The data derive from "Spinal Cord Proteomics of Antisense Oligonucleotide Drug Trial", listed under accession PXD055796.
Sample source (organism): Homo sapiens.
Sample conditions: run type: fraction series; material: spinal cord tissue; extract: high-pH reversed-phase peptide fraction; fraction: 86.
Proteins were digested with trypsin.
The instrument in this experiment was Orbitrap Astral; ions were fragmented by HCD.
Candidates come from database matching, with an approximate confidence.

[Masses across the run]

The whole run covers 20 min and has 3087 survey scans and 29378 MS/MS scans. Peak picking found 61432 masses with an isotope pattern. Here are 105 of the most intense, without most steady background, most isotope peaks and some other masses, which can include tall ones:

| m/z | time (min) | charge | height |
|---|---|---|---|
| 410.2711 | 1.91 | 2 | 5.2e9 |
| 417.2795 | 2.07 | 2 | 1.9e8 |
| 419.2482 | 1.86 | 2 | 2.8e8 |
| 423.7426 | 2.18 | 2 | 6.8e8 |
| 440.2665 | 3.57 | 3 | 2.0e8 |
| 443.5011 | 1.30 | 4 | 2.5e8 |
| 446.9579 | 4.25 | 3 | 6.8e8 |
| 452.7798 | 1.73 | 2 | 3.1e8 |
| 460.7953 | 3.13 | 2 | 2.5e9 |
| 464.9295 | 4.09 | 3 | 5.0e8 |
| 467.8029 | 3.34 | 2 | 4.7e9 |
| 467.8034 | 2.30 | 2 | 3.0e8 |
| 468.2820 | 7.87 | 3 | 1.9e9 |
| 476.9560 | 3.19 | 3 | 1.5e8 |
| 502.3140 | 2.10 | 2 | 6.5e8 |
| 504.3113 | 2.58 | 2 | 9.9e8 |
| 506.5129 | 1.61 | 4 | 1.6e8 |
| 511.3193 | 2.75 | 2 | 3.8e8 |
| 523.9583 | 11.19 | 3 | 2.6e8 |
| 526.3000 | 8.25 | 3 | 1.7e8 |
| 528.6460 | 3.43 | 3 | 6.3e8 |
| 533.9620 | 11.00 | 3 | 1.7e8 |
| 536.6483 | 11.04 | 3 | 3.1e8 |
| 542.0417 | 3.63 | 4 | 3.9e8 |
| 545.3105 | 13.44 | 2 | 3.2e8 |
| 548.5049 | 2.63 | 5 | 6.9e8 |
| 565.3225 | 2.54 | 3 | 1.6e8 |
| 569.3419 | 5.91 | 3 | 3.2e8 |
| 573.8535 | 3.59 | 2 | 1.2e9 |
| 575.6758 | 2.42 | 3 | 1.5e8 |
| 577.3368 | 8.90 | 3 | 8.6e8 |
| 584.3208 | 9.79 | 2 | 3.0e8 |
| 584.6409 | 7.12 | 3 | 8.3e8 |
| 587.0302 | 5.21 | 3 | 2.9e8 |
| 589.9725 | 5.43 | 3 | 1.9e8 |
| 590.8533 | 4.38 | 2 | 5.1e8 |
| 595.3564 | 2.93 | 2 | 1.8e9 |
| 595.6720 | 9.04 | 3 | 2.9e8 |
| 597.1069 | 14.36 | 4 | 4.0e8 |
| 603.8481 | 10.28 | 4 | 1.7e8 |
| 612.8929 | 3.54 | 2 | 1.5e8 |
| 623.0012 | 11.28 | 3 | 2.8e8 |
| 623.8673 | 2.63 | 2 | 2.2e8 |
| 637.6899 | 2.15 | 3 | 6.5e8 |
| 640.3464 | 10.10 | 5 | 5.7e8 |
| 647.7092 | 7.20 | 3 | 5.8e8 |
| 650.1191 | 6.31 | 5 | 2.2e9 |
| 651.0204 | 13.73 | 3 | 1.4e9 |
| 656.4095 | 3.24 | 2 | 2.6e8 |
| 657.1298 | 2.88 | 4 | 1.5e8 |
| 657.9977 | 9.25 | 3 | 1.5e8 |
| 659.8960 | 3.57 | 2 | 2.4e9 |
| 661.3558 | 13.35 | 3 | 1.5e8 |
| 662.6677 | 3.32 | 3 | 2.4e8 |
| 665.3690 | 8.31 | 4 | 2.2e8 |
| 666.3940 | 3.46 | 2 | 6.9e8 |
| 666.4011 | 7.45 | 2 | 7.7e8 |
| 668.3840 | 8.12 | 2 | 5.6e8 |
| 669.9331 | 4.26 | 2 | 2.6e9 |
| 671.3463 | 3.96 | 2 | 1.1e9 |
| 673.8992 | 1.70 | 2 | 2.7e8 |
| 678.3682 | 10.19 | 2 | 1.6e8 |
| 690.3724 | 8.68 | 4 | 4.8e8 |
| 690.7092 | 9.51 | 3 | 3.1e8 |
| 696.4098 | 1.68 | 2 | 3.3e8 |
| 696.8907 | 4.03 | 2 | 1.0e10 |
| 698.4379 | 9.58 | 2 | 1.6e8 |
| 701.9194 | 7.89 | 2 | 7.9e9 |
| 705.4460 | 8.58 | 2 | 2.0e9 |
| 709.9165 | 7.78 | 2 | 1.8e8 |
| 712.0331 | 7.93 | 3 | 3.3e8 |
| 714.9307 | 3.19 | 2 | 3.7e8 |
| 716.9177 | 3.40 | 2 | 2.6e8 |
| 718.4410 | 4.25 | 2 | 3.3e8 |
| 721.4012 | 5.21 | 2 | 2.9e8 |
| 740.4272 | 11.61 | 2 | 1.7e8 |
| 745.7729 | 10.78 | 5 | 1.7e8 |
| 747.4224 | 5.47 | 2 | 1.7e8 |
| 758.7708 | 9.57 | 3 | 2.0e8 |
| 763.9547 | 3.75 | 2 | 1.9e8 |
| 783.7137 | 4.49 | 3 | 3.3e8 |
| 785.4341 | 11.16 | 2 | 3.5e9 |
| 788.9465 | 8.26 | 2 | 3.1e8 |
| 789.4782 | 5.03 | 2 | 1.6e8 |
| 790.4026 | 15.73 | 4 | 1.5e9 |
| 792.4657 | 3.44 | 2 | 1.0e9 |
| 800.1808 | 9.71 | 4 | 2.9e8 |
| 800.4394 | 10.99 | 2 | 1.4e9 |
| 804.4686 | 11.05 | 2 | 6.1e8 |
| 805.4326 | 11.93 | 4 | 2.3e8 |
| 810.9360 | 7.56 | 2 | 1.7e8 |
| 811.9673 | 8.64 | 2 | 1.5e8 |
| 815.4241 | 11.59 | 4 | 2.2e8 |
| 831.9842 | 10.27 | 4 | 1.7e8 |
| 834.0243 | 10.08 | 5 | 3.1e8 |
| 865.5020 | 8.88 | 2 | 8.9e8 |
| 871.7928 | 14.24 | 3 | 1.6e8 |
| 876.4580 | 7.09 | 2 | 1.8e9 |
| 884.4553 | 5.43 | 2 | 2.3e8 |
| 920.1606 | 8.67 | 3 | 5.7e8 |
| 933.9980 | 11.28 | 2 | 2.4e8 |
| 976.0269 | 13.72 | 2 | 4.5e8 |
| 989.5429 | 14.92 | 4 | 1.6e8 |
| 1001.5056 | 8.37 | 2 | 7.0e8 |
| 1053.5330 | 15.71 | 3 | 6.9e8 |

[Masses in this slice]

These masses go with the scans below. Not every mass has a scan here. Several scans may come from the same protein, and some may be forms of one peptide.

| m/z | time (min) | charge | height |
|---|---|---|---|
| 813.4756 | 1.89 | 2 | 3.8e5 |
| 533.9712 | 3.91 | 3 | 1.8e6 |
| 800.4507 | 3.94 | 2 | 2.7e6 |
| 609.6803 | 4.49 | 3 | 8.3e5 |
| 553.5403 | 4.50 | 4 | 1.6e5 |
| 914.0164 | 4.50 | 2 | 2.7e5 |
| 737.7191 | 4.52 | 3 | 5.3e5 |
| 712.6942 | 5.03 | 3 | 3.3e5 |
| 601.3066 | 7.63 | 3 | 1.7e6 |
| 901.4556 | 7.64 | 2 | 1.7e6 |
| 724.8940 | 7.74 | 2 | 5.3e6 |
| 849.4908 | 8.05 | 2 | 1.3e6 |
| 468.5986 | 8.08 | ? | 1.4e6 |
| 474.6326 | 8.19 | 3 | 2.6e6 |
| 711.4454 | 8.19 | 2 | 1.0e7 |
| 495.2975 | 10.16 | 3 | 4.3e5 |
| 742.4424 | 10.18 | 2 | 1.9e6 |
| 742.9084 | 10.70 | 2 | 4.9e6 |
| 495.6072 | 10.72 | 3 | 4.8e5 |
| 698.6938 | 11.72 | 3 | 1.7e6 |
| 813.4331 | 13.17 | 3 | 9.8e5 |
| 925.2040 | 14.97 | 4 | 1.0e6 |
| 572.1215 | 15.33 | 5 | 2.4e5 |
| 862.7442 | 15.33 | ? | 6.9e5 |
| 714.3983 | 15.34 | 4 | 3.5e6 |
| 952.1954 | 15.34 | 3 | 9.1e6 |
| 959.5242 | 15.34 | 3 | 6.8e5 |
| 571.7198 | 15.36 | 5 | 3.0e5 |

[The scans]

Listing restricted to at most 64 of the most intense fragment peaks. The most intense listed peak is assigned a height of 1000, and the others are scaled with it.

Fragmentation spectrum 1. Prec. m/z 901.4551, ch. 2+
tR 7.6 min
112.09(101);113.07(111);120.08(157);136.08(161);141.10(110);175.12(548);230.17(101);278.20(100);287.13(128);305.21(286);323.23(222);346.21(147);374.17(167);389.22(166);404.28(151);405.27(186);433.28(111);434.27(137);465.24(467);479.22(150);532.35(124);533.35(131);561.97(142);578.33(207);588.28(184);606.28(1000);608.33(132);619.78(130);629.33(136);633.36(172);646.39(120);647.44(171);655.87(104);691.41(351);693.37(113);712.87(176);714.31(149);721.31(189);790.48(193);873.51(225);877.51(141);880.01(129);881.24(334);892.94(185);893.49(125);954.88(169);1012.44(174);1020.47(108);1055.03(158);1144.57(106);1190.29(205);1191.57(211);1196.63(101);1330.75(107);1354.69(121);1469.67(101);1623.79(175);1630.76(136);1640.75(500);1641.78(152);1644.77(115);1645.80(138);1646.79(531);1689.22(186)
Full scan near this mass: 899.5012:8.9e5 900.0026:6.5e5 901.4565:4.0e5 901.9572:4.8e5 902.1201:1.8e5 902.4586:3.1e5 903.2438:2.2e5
Peptide: (tmtpro)-C(cam)LLVSGFDSQSER
Probability: 0.99
Alternatives: -
Protein: Coronin-7 (CORO7, P57737)
Fragment assignments: imm(R-NH3) at 112.09 | imm(F) at 120.08 | y(1) at 175.12 | y(2)-NH3 at 287.13 | cleaved tag at 305.21 | y(3)-NH3 at 374.17 | b(1) at 465.24 | b(2) at 578.33 | y(5) at 606.28 | b(3) at 691.41 | y(6) at 721.31 | b(4) at 790.48 | b(5) at 877.51 | precursor-NH3++ at 892.94 | y(9) at 1012.44 | b(8) at 1196.63

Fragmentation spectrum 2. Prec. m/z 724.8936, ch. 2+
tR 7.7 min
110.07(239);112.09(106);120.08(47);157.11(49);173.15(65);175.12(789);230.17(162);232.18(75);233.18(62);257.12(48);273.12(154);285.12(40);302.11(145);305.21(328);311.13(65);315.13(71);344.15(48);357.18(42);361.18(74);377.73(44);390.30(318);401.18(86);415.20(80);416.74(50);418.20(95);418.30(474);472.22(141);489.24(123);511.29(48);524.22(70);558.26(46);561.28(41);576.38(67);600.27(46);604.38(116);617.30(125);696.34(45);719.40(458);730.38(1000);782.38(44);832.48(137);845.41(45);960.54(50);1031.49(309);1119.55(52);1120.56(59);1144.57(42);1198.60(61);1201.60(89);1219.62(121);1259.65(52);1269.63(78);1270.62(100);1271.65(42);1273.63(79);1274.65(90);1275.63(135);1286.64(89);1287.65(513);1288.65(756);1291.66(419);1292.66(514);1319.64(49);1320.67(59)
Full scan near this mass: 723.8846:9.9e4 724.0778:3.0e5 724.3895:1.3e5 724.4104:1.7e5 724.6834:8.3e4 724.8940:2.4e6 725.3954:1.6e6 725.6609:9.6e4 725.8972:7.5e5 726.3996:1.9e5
Peptide: (tmtpro)-IWDLQAGADR
Probability: 0.99
Alternatives: -
Protein: Coronin-7 (CORO7, P57737)
Fragment assignments: imm(R-NH3) at 112.09 | y(1)-H2O at 157.11 | y(1) at 175.12 | int QAG at 257.12 | y(2)-NH3 at 273.12 | int WD at 302.11 | cleaved tag at 305.21 | int AGAD at 315.13 | y(3)-NH3 at 344.15 | y(7)-NH3++ at 357.18 | y(3) at 361.18 | a(1) at 390.30 | y(4)-NH3 at 401.18 | int WDL at 415.20 | y(4) at 418.20 | b(1) at 418.30 | y(5)-NH3 at 472.22 | y(5) at 489.24 | a(2) at 576.38 | y(6)-NH3 at 600.27 | b(2) at 604.38 | y(6) at 617.30 | b(3) at 719.40 | y(7) at 730.38 | b(4) at 832.48 | y(8) at 845.41 | b(5) at 960.54 | y(9) at 1031.49 | b(9) at 1274.65

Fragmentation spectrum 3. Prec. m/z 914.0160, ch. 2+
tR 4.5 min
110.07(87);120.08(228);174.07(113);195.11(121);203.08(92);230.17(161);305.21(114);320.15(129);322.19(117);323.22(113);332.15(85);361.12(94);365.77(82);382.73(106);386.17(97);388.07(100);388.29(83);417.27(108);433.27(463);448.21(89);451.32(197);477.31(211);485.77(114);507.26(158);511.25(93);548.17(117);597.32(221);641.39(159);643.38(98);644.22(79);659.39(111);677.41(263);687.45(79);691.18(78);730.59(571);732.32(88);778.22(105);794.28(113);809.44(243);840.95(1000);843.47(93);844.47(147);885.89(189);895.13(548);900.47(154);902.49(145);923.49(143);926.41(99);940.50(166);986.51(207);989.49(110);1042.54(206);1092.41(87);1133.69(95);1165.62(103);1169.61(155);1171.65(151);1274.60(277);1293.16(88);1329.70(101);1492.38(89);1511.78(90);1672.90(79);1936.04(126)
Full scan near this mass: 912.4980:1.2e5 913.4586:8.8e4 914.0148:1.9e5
Peptide: (tmtpro)-QAFSANQVPEK(tmtpro)
Probability: 0.90
Alternatives: -
Protein: All-trans-retinol 13,14-reductase (RETSAT, Q6NUM9)
Fragment assignments: imm(F) at 120.08 | cleaved tag at 305.21 | b(1) at 433.27 | y(1) at 451.32 | y(3) at 677.41 | b(5) at 809.44 | b(6) at 923.49

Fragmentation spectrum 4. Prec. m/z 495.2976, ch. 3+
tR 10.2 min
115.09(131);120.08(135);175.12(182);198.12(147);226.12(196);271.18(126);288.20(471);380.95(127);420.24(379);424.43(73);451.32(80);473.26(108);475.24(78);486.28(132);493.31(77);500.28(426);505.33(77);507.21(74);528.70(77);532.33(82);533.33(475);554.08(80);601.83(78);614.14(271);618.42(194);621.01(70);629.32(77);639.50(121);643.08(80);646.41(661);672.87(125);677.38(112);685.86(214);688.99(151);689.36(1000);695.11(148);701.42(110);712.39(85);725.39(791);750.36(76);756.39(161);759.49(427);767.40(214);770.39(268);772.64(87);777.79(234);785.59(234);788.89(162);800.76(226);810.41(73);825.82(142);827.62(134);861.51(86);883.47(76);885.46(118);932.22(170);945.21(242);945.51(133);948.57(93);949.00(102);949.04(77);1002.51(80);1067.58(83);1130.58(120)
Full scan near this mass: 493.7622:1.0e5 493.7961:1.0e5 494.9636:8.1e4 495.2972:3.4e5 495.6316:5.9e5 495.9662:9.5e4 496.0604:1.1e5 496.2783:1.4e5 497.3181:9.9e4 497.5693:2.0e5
Peptide: (tmtpro)-DLLLPQPDLR
Probability: 0.99
Alternatives: -
Protein: Leucine-rich alpha-2-glycoprotein (LRG1, P02750)
Fragment assignments: y(1) at 175.12 | y(2)-NH3 at 271.18 | y(2) at 288.20 | b(1) at 420.24 | y(4) at 500.28 | a(2) at 505.33 | b(2) at 533.33 | a(3) at 618.42 | b(3) at 646.41 | y(6) at 725.39 | b(4) at 759.49

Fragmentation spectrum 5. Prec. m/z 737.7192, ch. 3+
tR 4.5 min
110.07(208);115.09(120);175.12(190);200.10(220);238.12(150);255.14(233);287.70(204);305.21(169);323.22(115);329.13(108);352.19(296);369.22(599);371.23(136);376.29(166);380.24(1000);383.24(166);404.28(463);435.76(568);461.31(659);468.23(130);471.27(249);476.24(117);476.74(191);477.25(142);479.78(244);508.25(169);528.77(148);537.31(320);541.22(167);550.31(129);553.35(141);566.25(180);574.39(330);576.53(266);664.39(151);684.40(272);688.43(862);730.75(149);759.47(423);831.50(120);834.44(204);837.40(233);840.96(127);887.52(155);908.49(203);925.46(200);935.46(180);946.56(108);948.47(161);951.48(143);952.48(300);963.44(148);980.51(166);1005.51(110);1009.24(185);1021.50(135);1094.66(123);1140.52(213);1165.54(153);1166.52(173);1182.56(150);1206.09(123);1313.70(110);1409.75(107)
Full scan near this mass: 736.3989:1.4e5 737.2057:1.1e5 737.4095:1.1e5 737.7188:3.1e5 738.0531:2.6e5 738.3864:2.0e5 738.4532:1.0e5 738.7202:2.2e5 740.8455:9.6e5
Peptide: (tmtpro)-VGLNAQAAC(cam)APR(cit)C(cam)PAPPR
Probability: 0.90
Alternatives: -
Protein: Nestin (NES, P48681)
Fragment assignments: y(1) at 175.12 | y(2)-NH3 at 255.14 | cleaved tag at 305.21 | int C(cam)AP at 329.13 | y(3)-NH3 at 352.19 | y(3) at 369.22 | a(1) at 376.29 | b(1) at 404.28 | b(2) at 461.31 | y(8)++ at 476.24 | y(5) at 537.31 | b(3) at 574.39 | b(4) at 688.43 | b(5) at 759.47 | y(7)-NH3 at 837.40 | b(6) at 887.52 | y(8) at 951.48 | y(9)-NH3 at 1005.51 | y(10)-NH3 at 1165.54 | y(10) at 1182.56

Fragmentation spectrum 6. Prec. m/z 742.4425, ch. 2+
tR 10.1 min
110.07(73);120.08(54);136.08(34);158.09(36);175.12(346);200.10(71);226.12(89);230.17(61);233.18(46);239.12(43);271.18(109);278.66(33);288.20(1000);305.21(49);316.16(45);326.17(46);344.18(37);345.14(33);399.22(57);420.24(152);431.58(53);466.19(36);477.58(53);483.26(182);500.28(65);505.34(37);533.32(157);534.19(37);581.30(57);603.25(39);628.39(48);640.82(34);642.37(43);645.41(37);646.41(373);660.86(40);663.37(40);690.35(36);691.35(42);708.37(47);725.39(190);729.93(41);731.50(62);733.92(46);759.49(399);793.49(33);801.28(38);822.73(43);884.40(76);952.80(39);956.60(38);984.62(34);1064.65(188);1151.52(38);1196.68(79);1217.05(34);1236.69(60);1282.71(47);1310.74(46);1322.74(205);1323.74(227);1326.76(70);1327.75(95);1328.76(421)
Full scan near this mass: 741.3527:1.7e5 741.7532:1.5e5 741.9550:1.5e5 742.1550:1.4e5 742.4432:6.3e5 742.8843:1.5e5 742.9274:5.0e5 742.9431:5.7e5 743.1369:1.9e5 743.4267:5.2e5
The same neutral mass as scan 4, in a different charge state and at about the same time. The peaks in common include that scan's b(1), b(2), b(3), b(4), y(1), y(2), y(4) and y(6).
Peptide: (tmtpro)-DLLLPQPDLR
Probability: 0.99
Alternatives: -
Protein: Leucine-rich alpha-2-glycoprotein (LRG1, P02750)
Fragment assignments: y(1)-NH3 at 158.09 | y(1) at 175.12 | int PQ at 226.12 | y(2)-NH3 at 271.18 | y(2) at 288.20 | cleaved tag at 305.21 | int PDL at 326.17 | b(1) at 420.24 | y(4)-NH3 at 483.26 | y(4) at 500.28 | a(2) at 505.34 | b(2) at 533.32 | b(3)-H2O at 628.39 | b(3) at 646.41 | y(6)-NH3 at 708.37 | y(6) at 725.39 | a(4) at 731.50 | precursor-NH3++ at 733.92 | b(4) at 759.49 | a(6) at 956.60 | b(6) at 984.62 | y(9) at 1064.65 | b(8) at 1196.68

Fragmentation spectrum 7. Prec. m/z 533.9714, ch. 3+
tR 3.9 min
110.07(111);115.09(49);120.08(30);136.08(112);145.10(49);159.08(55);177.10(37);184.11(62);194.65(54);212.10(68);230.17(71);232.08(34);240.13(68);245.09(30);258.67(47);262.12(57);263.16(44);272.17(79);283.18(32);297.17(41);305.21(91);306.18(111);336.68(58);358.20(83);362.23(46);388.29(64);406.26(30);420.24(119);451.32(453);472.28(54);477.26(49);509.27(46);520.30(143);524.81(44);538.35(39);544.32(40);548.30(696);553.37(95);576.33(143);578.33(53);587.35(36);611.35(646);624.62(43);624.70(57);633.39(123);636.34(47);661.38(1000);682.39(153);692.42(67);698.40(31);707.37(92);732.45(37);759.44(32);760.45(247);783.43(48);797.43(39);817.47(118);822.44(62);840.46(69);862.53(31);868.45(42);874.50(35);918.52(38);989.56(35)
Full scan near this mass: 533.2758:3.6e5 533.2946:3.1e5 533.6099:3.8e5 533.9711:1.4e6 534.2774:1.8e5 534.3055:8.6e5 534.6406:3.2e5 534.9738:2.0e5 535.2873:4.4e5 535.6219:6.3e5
Peptide: (tmtpro)-DGALVGTAC(cam)K(tmtpro)
Probability: 0.99
Alternatives: -
Protein: Coronin-7 (CORO7, P57737)
Fragment assignments: int GT at 159.08 | int AC(cam) at 232.08 | cleaved tag at 305.21 | y(2)++ at 306.18 | b(1) at 420.24 | y(1) at 451.32 | b(2) at 477.26 | a(3) at 520.30 | b(3) at 548.30 | y(2) at 611.35 | a(4) at 633.39 | b(4) at 661.38 | y(3) at 682.39 | b(5) at 760.45 | y(4) at 783.43 | b(6) at 817.47 | y(5)-H2O at 822.44 | y(5) at 840.46 | b(7) at 918.52 | b(8) at 989.56

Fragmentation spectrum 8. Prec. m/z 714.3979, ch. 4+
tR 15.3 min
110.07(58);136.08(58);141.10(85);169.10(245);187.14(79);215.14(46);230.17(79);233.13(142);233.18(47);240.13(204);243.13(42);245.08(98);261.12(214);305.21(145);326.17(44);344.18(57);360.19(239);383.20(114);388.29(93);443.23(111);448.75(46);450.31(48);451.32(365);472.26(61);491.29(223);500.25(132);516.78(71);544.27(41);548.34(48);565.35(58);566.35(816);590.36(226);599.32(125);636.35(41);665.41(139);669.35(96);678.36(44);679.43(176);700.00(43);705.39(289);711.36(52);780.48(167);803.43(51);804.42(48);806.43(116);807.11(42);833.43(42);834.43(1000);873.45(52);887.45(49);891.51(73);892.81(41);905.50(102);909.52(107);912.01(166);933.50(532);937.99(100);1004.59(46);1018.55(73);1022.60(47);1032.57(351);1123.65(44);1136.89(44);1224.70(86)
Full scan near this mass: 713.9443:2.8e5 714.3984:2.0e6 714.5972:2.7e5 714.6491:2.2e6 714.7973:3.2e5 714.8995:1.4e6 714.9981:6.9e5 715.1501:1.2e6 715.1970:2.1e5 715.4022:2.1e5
Peptide: (tmtpro)-WVDEVVPAAPYVTTLETLDK(tmtpro)
Probability: 0.99
Alternatives: -
Protein: Ethanolamine-phosphate cytidylyltransferase (PCYT2, Q99447)
Fragment assignments: imm(Y) at 136.08 | int PA-CO at 141.10 | int PA at 169.10 | int TL-CO at 187.14 | int TL at 215.14 | int PY-CO at 233.13 | int PAA at 240.13 | int LE at 243.13 | int DE at 245.08 | int PY at 261.12 | cleaved tag at 305.21 | int TLE-H2O at 326.17 | int TLE at 344.18 | int PYV at 360.19 | y(1) at 451.32 | b(1) at 491.29 | int PAAPY at 500.25 | y(2)-H2O at 548.34 | y(2) at 566.35 | b(2) at 590.36 | int PAAPYV at 599.32 | y(3) at 679.43 | b(3) at 705.39 | y(4) at 780.48 | a(4) at 806.43 | b(4) at 834.43 | y(5)-H2O at 891.51 | a(5) at 905.50 | y(5) at 909.52 | y(14)++ at 912.01 | b(5) at 933.50 | y(6)-H2O at 1004.59 | y(6) at 1022.60 | b(6) at 1032.57 | y(7) at 1123.65 | y(8) at 1224.70

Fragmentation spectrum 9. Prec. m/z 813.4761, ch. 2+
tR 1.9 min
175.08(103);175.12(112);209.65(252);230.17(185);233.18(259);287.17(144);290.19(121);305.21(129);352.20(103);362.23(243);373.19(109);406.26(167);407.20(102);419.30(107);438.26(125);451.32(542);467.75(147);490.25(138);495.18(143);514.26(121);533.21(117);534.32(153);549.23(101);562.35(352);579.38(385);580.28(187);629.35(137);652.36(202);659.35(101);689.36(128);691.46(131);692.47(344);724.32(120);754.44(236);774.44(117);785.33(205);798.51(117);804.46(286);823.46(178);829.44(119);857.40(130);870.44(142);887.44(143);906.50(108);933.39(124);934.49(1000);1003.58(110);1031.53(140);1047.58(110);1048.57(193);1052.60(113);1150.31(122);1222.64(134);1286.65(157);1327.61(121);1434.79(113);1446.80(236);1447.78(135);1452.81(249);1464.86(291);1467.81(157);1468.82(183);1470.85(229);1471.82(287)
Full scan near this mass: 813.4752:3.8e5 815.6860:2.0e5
Peptide: (tmtpro)-TQGTNQIQK(tmtpro)
Probability: 0.99
Alternatives: -
Protein: SURP and G-patch domain-containing protein 2 (SUGP2, Q8IX01)
Fragment assignments: cleaved tag at 305.21 | b(1) at 406.26 | y(1) at 451.32 | b(2) at 534.32 | y(2)-NH3 at 562.35 | y(2) at 579.38 | y(3) at 692.47 | precursor-H2O++ at 804.46 | a(6) at 906.50 | b(6) at 934.49 | b(7) at 1047.58

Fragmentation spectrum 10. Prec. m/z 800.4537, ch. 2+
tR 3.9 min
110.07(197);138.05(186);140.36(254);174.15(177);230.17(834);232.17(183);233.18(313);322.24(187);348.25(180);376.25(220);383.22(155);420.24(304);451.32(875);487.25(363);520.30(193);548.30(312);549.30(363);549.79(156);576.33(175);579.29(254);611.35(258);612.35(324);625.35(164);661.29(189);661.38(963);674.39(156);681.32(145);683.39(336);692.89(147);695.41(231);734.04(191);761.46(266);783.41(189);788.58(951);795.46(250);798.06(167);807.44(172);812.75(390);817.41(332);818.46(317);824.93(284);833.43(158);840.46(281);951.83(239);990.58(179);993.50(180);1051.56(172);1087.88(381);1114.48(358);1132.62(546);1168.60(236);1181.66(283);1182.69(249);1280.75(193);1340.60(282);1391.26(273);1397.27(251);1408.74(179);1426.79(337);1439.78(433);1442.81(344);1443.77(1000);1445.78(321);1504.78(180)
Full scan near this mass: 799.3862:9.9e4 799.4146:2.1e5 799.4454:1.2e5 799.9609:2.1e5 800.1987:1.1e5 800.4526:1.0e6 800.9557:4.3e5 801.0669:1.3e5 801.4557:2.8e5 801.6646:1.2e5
Same neutral mass as scan 7, in a different charge state and at about the same time. Recurring here: that scan's b(1), b(3), b(4), y(1), y(2) and y(5).
Peptide: (tmtpro)-DGALVGTAC(cam)K(tmtpro)
Probability: 0.99
Alternatives: -
Protein: Coronin-7 (CORO7, P57737)
Fragment assignments: b(1) at 420.24 | y(1) at 451.32 | a(3) at 520.30 | b(3) at 548.30 | y(2) at 611.35 | b(4) at 661.38 | y(5) at 840.46

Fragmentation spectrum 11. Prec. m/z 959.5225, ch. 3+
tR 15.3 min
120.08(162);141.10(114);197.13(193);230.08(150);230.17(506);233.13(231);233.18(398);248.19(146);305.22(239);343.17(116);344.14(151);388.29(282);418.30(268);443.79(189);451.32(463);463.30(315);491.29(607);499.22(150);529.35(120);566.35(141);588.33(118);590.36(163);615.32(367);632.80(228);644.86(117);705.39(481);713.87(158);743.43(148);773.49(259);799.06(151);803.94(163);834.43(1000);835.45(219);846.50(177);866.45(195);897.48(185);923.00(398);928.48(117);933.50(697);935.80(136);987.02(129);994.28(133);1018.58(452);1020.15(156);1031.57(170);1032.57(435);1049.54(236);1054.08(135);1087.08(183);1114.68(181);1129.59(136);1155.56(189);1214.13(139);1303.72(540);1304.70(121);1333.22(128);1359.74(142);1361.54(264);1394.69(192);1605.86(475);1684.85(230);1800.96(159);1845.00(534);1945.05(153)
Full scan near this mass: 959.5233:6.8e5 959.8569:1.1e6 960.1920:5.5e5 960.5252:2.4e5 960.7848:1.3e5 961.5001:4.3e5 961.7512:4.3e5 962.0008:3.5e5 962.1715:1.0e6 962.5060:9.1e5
Peptide: (tmtpro)-WVDEVVPAAPYVTTLETLDK(tmtpro) with a sodium ion in place of a proton (+21.982 Da) (unlocalised)
Probability: 0.40
Alternatives: -
Protein: Ethanolamine-phosphate cytidylyltransferase (PCYT2, Q99447), if the peptide is right
Fragment assignments: int VDE at 344.14 | y(1) at 451.32 | a(1) at 463.30 | b(1) at 491.29 | y(2) at 566.35 | b(2) at 590.36 | b(3) at 705.39 | b(4) at 834.43 | y(14)++ at 923.00 | b(5) at 933.50 | b(6) at 1032.57 | y(11) at 1605.86 | y(14) at 1845.00

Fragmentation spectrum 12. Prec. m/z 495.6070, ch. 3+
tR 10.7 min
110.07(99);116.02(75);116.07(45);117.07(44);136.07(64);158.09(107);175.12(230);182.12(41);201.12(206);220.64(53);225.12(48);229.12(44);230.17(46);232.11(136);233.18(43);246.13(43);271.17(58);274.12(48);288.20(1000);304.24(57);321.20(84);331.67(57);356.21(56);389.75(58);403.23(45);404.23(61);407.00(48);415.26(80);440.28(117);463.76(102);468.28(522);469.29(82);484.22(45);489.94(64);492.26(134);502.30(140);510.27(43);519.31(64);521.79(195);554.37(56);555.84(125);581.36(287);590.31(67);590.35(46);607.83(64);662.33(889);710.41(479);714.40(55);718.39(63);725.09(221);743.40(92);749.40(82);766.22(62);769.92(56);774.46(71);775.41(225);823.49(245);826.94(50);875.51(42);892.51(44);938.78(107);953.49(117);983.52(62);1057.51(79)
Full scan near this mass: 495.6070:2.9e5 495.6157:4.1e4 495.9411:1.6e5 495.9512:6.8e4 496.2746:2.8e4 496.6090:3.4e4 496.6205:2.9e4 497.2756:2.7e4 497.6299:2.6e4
Peptide: (tmtpro)-YLELC(cam)VDLR
Probability: 0.99
Alternatives: -
Protein: Eukaryotic translation initiation factor 3 subunit A (EIF3A, Q14152)
Fragment assignments: imm(Y) at 136.07 | y(1)-NH3 at 158.09 | y(1) at 175.12 | int DL-CO at 201.12 | int DL at 229.12 | int LC(cam)-CO at 246.13 | y(2)-NH3 at 271.17 | int LC(cam) at 274.12 | y(2) at 288.20 | y(5)++ at 331.67 | y(3) at 403.23 | a(1) at 440.28 | b(1) at 468.28 | y(4) at 502.30 | b(2) at 581.36 | y(5) at 662.33 | b(3) at 710.41 | y(6) at 775.41 | b(4) at 823.49 | b(5) at 983.52

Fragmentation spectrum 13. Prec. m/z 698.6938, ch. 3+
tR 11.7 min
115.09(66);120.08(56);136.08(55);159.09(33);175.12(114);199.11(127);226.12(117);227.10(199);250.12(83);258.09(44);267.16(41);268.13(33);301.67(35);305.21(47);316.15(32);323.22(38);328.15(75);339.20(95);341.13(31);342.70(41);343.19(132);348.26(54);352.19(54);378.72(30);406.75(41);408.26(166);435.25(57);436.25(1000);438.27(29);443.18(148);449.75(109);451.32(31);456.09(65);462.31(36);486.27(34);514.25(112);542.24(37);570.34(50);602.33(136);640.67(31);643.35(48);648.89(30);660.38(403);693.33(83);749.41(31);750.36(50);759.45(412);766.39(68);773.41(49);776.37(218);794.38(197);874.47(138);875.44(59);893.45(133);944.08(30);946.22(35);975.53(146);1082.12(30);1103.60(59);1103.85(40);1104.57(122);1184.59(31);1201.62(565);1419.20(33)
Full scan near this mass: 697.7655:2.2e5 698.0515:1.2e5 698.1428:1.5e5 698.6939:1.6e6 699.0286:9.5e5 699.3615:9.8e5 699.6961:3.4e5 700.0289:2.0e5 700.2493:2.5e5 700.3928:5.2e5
Peptide: (tmtpro)-MPC(cam)TVPETDVPQLFR
Probability: 0.99
Alternatives: -
Protein: Membrane progestin receptor beta (PAQR8, Q8TEZ7)
Fragment assignments: imm(F) at 120.08 | y(1) at 175.12 | int PE-CO at 199.11 | int PQ at 226.12 | int PE at 227.10 | int PC(cam) at 258.09 | cleaved tag at 305.21 | int TDV at 316.15 | int PET at 328.15 | int PQL at 339.20 | a(1) at 408.26 | b(1) at 436.25 | int VPQL at 438.27 | int PETD at 443.18 | int PQLF at 486.27 | int PETDV at 542.24 | y(5)-NH3 at 643.35 | y(5) at 660.38 | b(3) at 693.33 | y(6) at 759.45 | a(4) at 766.39 | b(4)-H2O at 776.37 | b(4) at 794.38 | y(7) at 874.47 | b(5)-H2O at 875.44 | b(5) at 893.45 | y(8) at 975.53 | y(9) at 1104.57 | y(10)-NH3 at 1184.59 | y(10) at 1201.62

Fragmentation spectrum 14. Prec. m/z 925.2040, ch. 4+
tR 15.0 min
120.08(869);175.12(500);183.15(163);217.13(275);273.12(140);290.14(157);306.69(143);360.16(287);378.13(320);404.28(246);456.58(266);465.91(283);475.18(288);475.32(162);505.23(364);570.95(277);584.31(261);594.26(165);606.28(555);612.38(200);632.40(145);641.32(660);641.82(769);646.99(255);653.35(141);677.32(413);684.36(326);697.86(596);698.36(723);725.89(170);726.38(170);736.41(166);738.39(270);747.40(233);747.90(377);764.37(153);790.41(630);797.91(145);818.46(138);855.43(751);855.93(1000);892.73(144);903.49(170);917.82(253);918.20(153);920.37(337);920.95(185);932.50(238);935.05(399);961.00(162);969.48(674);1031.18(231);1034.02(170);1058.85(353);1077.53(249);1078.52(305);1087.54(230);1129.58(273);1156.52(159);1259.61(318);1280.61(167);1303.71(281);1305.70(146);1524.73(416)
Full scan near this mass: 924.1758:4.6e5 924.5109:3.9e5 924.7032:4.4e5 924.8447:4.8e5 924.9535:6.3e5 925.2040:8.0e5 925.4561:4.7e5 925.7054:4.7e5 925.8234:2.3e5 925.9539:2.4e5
Peptide: (tmtpro)-VAHLGC(cam)HSDLVTDLDFSPFDDFLLATGSADR isolated at M+2
Probability: 0.99
Alternatives: -
Protein: Coronin-7 (CORO7, P57737)
Fragment assignments: imm(F) at 120.08 | y(1) at 175.12 | y(2)-NH3 at 273.12 | y(2) at 290.14 | b(3)++ at 306.69 | int PFD at 360.16 | int FDD at 378.13 | b(1) at 404.28 | int PFDD at 475.18 | b(2) at 475.32 | y(5) at 505.23 | y(6) at 606.28 | b(3) at 612.38 | b(9)++ at 641.32 | b(9)++ isotope at 641.82 | y(7) at 677.32 | b(10)++ at 697.86 | b(11)-H2O++ at 738.39 | b(11)++ at 747.40 | y(8) at 790.41 | b(12)++ at 797.91 | b(13)++ at 855.43 | b(13)++ isotope at 855.93 | y(9) at 903.49 | b(15)++ at 969.48 | b(16)-H2O++ at 1034.02 | b(17)-H2O++ at 1077.53 | y(12) at 1280.61 | y(14) at 1524.73

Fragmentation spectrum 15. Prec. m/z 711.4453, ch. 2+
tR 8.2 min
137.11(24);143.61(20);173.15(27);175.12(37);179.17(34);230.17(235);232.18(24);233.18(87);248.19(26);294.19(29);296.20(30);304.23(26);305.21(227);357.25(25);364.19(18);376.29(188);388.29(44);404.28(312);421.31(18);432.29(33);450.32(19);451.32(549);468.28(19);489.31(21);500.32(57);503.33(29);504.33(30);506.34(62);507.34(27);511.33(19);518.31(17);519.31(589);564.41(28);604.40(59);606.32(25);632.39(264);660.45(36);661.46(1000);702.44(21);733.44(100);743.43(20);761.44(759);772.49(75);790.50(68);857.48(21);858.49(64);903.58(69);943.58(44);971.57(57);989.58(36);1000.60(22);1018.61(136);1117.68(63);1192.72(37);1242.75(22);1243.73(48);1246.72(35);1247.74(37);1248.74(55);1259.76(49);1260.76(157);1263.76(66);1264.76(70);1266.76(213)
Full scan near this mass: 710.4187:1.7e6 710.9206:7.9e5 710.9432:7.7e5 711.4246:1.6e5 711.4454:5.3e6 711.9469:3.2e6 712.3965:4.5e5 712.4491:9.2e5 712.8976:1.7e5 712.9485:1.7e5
Peptide: (tmtpro)-VDLEPLK(tmtpro)
Probability: 0.98
Alternatives: -
Protein: Nestin (NES, P48681)
Fragment assignments: cleaved tag at 305.21 | a(1) at 376.29 | b(1) at 404.28 | y(1) at 451.32 | b(2) at 519.31 | y(2) at 564.41 | a(3) at 604.40 | b(3) at 632.39 | y(3) at 661.46 | precursor-H2O++ at 702.44 | a(4) at 733.44 | b(4)-H2O at 743.43 | b(4) at 761.44 | y(4)-H2O at 772.49 | y(4) at 790.50 | b(5) at 858.49 | y(5) at 903.58 | a(6) at 943.58 | b(6) at 971.57 | y(6)-H2O at 1000.60 | y(6) at 1018.61

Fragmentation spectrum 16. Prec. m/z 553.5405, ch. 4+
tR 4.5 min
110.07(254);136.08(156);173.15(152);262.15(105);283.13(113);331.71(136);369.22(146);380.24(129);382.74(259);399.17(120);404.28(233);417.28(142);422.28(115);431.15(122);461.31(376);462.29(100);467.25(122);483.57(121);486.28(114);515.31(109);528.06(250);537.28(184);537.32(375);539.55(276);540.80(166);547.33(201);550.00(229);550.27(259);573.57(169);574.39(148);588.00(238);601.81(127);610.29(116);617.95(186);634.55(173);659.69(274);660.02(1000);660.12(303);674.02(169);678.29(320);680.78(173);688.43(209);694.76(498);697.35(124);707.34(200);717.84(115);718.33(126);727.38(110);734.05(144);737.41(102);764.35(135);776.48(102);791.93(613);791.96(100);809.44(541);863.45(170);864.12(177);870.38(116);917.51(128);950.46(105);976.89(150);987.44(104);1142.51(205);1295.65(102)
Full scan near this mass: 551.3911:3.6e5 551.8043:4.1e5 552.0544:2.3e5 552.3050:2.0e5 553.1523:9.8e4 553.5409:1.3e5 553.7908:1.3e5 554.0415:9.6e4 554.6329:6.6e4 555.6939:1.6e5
Same neutral mass as scan 5, at another charge and at about the same time. A modification may sit on another residue here, which would move the fragments between the two sites. Shared peaks include that scan's b(1), b(2), b(3), b(4), y(3) and y(5).
Peptide: (tmtpro)-VGLNAQ(deam)AAC(cam)APRC(cam)PAPPR
Probability: 0.70
Alternatives: -
Protein: Nestin (NES, P48681), if the peptide is right
Fragment assignments: y(3) at 369.22 | b(1) at 404.28 | b(2) at 461.31 | y(5) at 537.32 | b(3) at 574.39 | b(4) at 688.43 | y(6) at 697.35 | y(13)-NH3++ at 718.33

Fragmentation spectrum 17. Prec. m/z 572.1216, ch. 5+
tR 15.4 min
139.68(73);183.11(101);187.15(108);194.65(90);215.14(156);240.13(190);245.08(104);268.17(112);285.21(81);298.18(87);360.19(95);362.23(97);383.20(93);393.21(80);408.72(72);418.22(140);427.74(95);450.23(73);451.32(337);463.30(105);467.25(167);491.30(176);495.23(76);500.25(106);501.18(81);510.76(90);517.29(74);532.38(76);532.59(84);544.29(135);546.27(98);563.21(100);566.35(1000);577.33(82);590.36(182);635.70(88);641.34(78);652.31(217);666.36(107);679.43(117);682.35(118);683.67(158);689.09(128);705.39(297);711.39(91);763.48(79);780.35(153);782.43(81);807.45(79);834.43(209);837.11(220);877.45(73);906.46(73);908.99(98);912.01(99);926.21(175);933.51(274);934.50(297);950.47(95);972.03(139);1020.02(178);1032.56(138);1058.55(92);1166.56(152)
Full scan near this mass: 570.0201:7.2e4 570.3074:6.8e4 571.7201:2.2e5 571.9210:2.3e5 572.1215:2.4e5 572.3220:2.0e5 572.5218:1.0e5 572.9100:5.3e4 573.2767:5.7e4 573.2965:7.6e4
Peptide: (tmtpro)-WVDEVVPAAPYVTTLETLDK(tmtpro) isolated at M+2
Probability: 0.90
Alternatives: -
Protein: Ethanolamine-phosphate cytidylyltransferase (PCYT2, Q99447)
Fragment assignments: int PAA at 240.13 | int VPA at 268.17 | int PYV at 360.19 | y(1) at 451.32 | a(1) at 463.30 | b(1) at 491.30 | int PAAPY at 500.25 | y(2) at 566.35 | b(2) at 590.36 | y(3) at 679.43 | b(3) at 705.39 | b(4) at 834.43 | y(14)++ at 912.01 | b(5) at 933.51 | b(5) isotope at 934.50 | b(6) at 1032.56

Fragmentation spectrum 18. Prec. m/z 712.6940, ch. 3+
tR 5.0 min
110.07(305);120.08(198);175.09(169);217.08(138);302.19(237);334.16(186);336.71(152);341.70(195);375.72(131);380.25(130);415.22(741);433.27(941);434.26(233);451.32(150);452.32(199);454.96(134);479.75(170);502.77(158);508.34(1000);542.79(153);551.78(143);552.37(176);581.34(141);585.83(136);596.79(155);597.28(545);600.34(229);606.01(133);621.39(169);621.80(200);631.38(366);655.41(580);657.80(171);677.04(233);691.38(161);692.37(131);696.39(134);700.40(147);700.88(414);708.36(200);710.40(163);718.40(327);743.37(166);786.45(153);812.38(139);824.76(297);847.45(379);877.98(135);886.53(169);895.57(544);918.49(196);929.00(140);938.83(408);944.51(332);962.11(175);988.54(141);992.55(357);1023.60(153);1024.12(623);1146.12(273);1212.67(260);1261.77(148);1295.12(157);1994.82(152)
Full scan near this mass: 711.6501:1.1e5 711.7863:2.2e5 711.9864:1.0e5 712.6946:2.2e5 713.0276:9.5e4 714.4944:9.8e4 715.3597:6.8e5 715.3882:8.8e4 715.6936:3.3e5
Peptide: (tmtpro)-QPTSEANC(cam)SAMFGK(tmtpro)
Probability: 0.99
Alternatives: -
Protein: Sister chromatid cohesion protein PDS5 homolog A (PDS5A, Q29RF7)
Fragment assignments: imm(F) at 120.08 | b(1) at 433.27 | y(1) at 451.32 | y(2) at 508.34 | b(3) at 631.38 | y(3) at 655.41 | b(4)-H2O at 700.40 | b(4) at 718.40 | y(4) at 786.45 | b(5) at 847.45 | b(6) at 918.49 | y(6) at 944.51

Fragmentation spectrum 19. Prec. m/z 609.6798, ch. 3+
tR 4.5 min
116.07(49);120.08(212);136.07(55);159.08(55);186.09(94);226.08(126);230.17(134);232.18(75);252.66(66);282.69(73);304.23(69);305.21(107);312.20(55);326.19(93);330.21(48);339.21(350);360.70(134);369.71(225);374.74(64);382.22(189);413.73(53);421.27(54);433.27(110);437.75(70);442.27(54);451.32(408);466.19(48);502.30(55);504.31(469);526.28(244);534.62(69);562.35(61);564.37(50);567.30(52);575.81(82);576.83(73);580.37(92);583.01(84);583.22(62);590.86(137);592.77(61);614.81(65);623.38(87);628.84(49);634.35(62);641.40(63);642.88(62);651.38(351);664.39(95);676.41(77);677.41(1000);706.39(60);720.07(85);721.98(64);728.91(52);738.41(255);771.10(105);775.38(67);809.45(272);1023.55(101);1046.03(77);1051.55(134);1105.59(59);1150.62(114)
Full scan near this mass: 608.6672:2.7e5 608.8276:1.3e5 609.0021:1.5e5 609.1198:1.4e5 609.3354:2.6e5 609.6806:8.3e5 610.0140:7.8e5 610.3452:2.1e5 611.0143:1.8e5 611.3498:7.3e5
Same neutral mass as scan 3, in a different charge state and at about the same time. Shared peaks include that scan's b(1), b(5), y(1) and y(3).
Peptide: (tmtpro)-QAFSANQVPEK(tmtpro)
Probability: 0.99
Alternatives: -
Protein: All-trans-retinol 13,14-reductase (RETSAT, Q6NUM9)
Fragment assignments: imm(F) at 120.08 | int SA at 159.08 | int AN at 186.09 | cleaved tag at 305.21 | y(3)-H2O++ at 330.21 | y(3)++ at 339.21 | b(1) at 433.27 | y(1) at 451.32 | b(2) at 504.31 | y(2)-H2O at 562.35 | y(2) at 580.37 | a(3) at 623.38 | b(3)-NH3 at 634.35 | b(3) at 651.38 | y(3) at 677.41 | b(4) at 738.41 | b(5) at 809.45 | a(7) at 1023.55 | b(7) at 1051.55 | b(8) at 1150.62

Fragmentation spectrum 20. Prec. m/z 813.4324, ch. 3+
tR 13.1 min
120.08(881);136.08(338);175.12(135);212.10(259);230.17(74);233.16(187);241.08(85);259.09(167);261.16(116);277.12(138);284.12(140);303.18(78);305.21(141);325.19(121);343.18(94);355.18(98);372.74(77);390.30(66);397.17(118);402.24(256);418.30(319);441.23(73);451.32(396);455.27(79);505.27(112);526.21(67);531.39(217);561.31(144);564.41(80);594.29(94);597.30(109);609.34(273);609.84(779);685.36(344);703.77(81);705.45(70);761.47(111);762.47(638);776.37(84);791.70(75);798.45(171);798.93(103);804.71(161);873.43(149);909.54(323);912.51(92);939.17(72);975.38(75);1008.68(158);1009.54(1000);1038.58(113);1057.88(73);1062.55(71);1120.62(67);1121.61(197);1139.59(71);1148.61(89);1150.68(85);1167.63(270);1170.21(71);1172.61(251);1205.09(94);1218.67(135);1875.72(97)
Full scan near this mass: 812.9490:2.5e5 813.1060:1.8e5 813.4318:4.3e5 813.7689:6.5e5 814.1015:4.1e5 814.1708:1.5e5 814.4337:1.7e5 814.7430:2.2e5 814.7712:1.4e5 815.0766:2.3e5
Peptide: (tmtpro)-LLSSGFEEVYPNLPADVQR
Probability: 0.99
Alternatives: -
Protein: Ran-binding protein 6 (RANBP6, O60518)
Fragment assignments: imm(F) at 120.08 | imm(Y) at 136.08 | y(1) at 175.12 | int PN at 212.10 | int EE-H2O at 241.08 | int EE at 259.09 | int FE at 277.12 | int PAD at 284.12 | y(2) at 303.18 | cleaved tag at 305.21 | int PNL at 325.19 | y(6)++ at 343.18 | a(1) at 390.30 | y(3) at 402.24 | b(1) at 418.30 | y(9)++ at 505.27 | b(2) at 531.39 | y(6) at 685.36 | b(4) at 705.45 | b(5) at 762.47 | y(7) at 798.45 | b(6) at 909.54 | y(8) at 912.51 | y(9) at 1009.54 | b(7) at 1038.58 | b(8) at 1167.63 | y(10) at 1172.61

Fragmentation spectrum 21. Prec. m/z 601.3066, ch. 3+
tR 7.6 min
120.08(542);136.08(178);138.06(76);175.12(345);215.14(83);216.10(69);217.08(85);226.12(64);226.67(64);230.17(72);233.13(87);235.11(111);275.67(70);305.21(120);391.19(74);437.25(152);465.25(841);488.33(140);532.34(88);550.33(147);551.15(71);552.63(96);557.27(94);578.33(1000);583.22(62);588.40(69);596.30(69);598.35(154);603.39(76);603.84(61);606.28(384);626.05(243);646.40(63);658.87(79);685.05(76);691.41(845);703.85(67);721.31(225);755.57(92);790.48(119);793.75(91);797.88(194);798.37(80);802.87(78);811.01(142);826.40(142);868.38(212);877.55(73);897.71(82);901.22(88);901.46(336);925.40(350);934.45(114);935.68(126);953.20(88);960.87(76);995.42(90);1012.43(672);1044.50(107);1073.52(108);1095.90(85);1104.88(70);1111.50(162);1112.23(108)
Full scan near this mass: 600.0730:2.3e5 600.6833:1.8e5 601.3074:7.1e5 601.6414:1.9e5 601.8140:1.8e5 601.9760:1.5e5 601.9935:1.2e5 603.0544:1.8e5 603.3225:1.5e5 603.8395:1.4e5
The same neutral mass as scan 1, at another charge and at about the same time. Recurring here: that scan's b(1), b(2), b(3), b(4), y(1), y(5), y(6) and y(9).
Peptide: (tmtpro)-C(cam)LLVSGFDSQSER
Probability: 0.99
Alternatives: -
Protein: Coronin-7 (CORO7, P57737)
Fragment assignments: imm(F) at 120.08 | y(1) at 175.12 | int SQ at 216.10 | int SE at 217.08 | cleaved tag at 305.21 | y(3) at 391.19 | a(1) at 437.25 | b(1) at 465.25 | a(2) at 550.33 | b(2) at 578.33 | y(5) at 606.28 | b(3) at 691.41 | y(6) at 721.31 | b(4) at 790.48 | y(7) at 868.38 | precursor++ at 901.46 | y(8) at 925.40 | y(9) at 1012.43 | y(10) at 1111.50

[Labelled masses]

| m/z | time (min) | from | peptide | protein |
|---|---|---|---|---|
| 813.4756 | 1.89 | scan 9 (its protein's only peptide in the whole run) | (tmtpro)-TQGTNQIQK(tmtpro) | SUGP2 (rests on one peptide) |
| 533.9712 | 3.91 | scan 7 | (tmtpro)-DGALVGTAC(cam)K(tmtpro) | CORO7 |
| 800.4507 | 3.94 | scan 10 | (tmtpro)-DGALVGTAC(cam)K(tmtpro) | CORO7 |
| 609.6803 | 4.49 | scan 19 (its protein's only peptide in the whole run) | (tmtpro)-QAFSANQVPEK(tmtpro) | RETSAT (rests on one peptide) |
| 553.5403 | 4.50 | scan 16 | (tmtpro)-VGLNAQ(deam)AAC(cam)APRC(cam)PAPPR (uncertain) | NES, if the peptide is right |
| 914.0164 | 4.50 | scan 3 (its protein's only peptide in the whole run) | (tmtpro)-QAFSANQVPEK(tmtpro) | RETSAT (rests on one peptide) |
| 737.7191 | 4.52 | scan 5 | (tmtpro)-VGLNAQAAC(cam)APR(cit)C(cam)PAPPR | NES |
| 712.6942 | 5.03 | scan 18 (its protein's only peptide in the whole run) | (tmtpro)-QPTSEANC(cam)SAMFGK(tmtpro) | PDS5A (rests on one peptide) |
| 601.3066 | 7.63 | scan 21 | (tmtpro)-C(cam)LLVSGFDSQSER | CORO7 |
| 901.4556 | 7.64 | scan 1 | (tmtpro)-C(cam)LLVSGFDSQSER | CORO7 |
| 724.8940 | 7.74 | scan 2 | (tmtpro)-IWDLQAGADR | CORO7 |
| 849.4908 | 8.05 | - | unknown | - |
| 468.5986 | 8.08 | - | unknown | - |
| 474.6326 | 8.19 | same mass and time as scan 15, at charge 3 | (tmtpro)-VDLEPLK(tmtpro) | NES |
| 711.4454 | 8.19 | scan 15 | (tmtpro)-VDLEPLK(tmtpro) | NES |
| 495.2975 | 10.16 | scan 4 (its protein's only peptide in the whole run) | (tmtpro)-DLLLPQPDLR | LRG1 (rests on one peptide) |
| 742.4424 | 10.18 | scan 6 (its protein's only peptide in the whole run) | (tmtpro)-DLLLPQPDLR | LRG1 (rests on one peptide) |
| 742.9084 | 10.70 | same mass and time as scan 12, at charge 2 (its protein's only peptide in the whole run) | (tmtpro)-YLELC(cam)VDLR | EIF3A (rests on one peptide) |
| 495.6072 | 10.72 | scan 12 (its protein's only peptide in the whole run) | (tmtpro)-YLELC(cam)VDLR | EIF3A (rests on one peptide) |
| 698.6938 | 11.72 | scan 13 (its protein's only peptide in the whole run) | (tmtpro)-MPC(cam)TVPETDVPQLFR | PAQR8 (rests on one peptide) |
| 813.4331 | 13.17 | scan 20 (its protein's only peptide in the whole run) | (tmtpro)-LLSSGFEEVYPNLPADVQR | RANBP6 (rests on one peptide) |
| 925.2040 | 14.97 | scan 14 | (tmtpro)-VAHLGC(cam)HSDLVTDLDFSPFDDFLLATGSADR isolated at M+2 | CORO7 |
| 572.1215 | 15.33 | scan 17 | (tmtpro)-WVDEVVPAAPYVTTLETLDK(tmtpro) isolated at M+2 | PCYT2 |
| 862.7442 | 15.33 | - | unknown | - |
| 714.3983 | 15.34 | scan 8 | (tmtpro)-WVDEVVPAAPYVTTLETLDK(tmtpro) | PCYT2 |
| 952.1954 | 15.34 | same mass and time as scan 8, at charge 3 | (tmtpro)-WVDEVVPAAPYVTTLETLDK(tmtpro) | PCYT2 |
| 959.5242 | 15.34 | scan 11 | (tmtpro)-WVDEVVPAAPYVTTLETLDK(tmtpro) with a sodium ion in place of a proton (+21.982 Da); the site is not settled (only a guess) | PCYT2, if the peptide is right |
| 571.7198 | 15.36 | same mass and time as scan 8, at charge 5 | (tmtpro)-WVDEVVPAAPYVTTLETLDK(tmtpro) | PCYT2 |

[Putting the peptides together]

- Scans 1, 2, 7, 10, 14 and 21: 4 peptides of Coronin-7 (CORO7, P57737). These scans cover residues 70-100, 179-188, 621-630 and 695-707 of its 925 residues.
- Scans 5 and 15: 2 peptides of Nestin (NES, P48681). These scans cover residues 149-166 and 783-789 of its 1621 residues. Scan 16 may belong here too.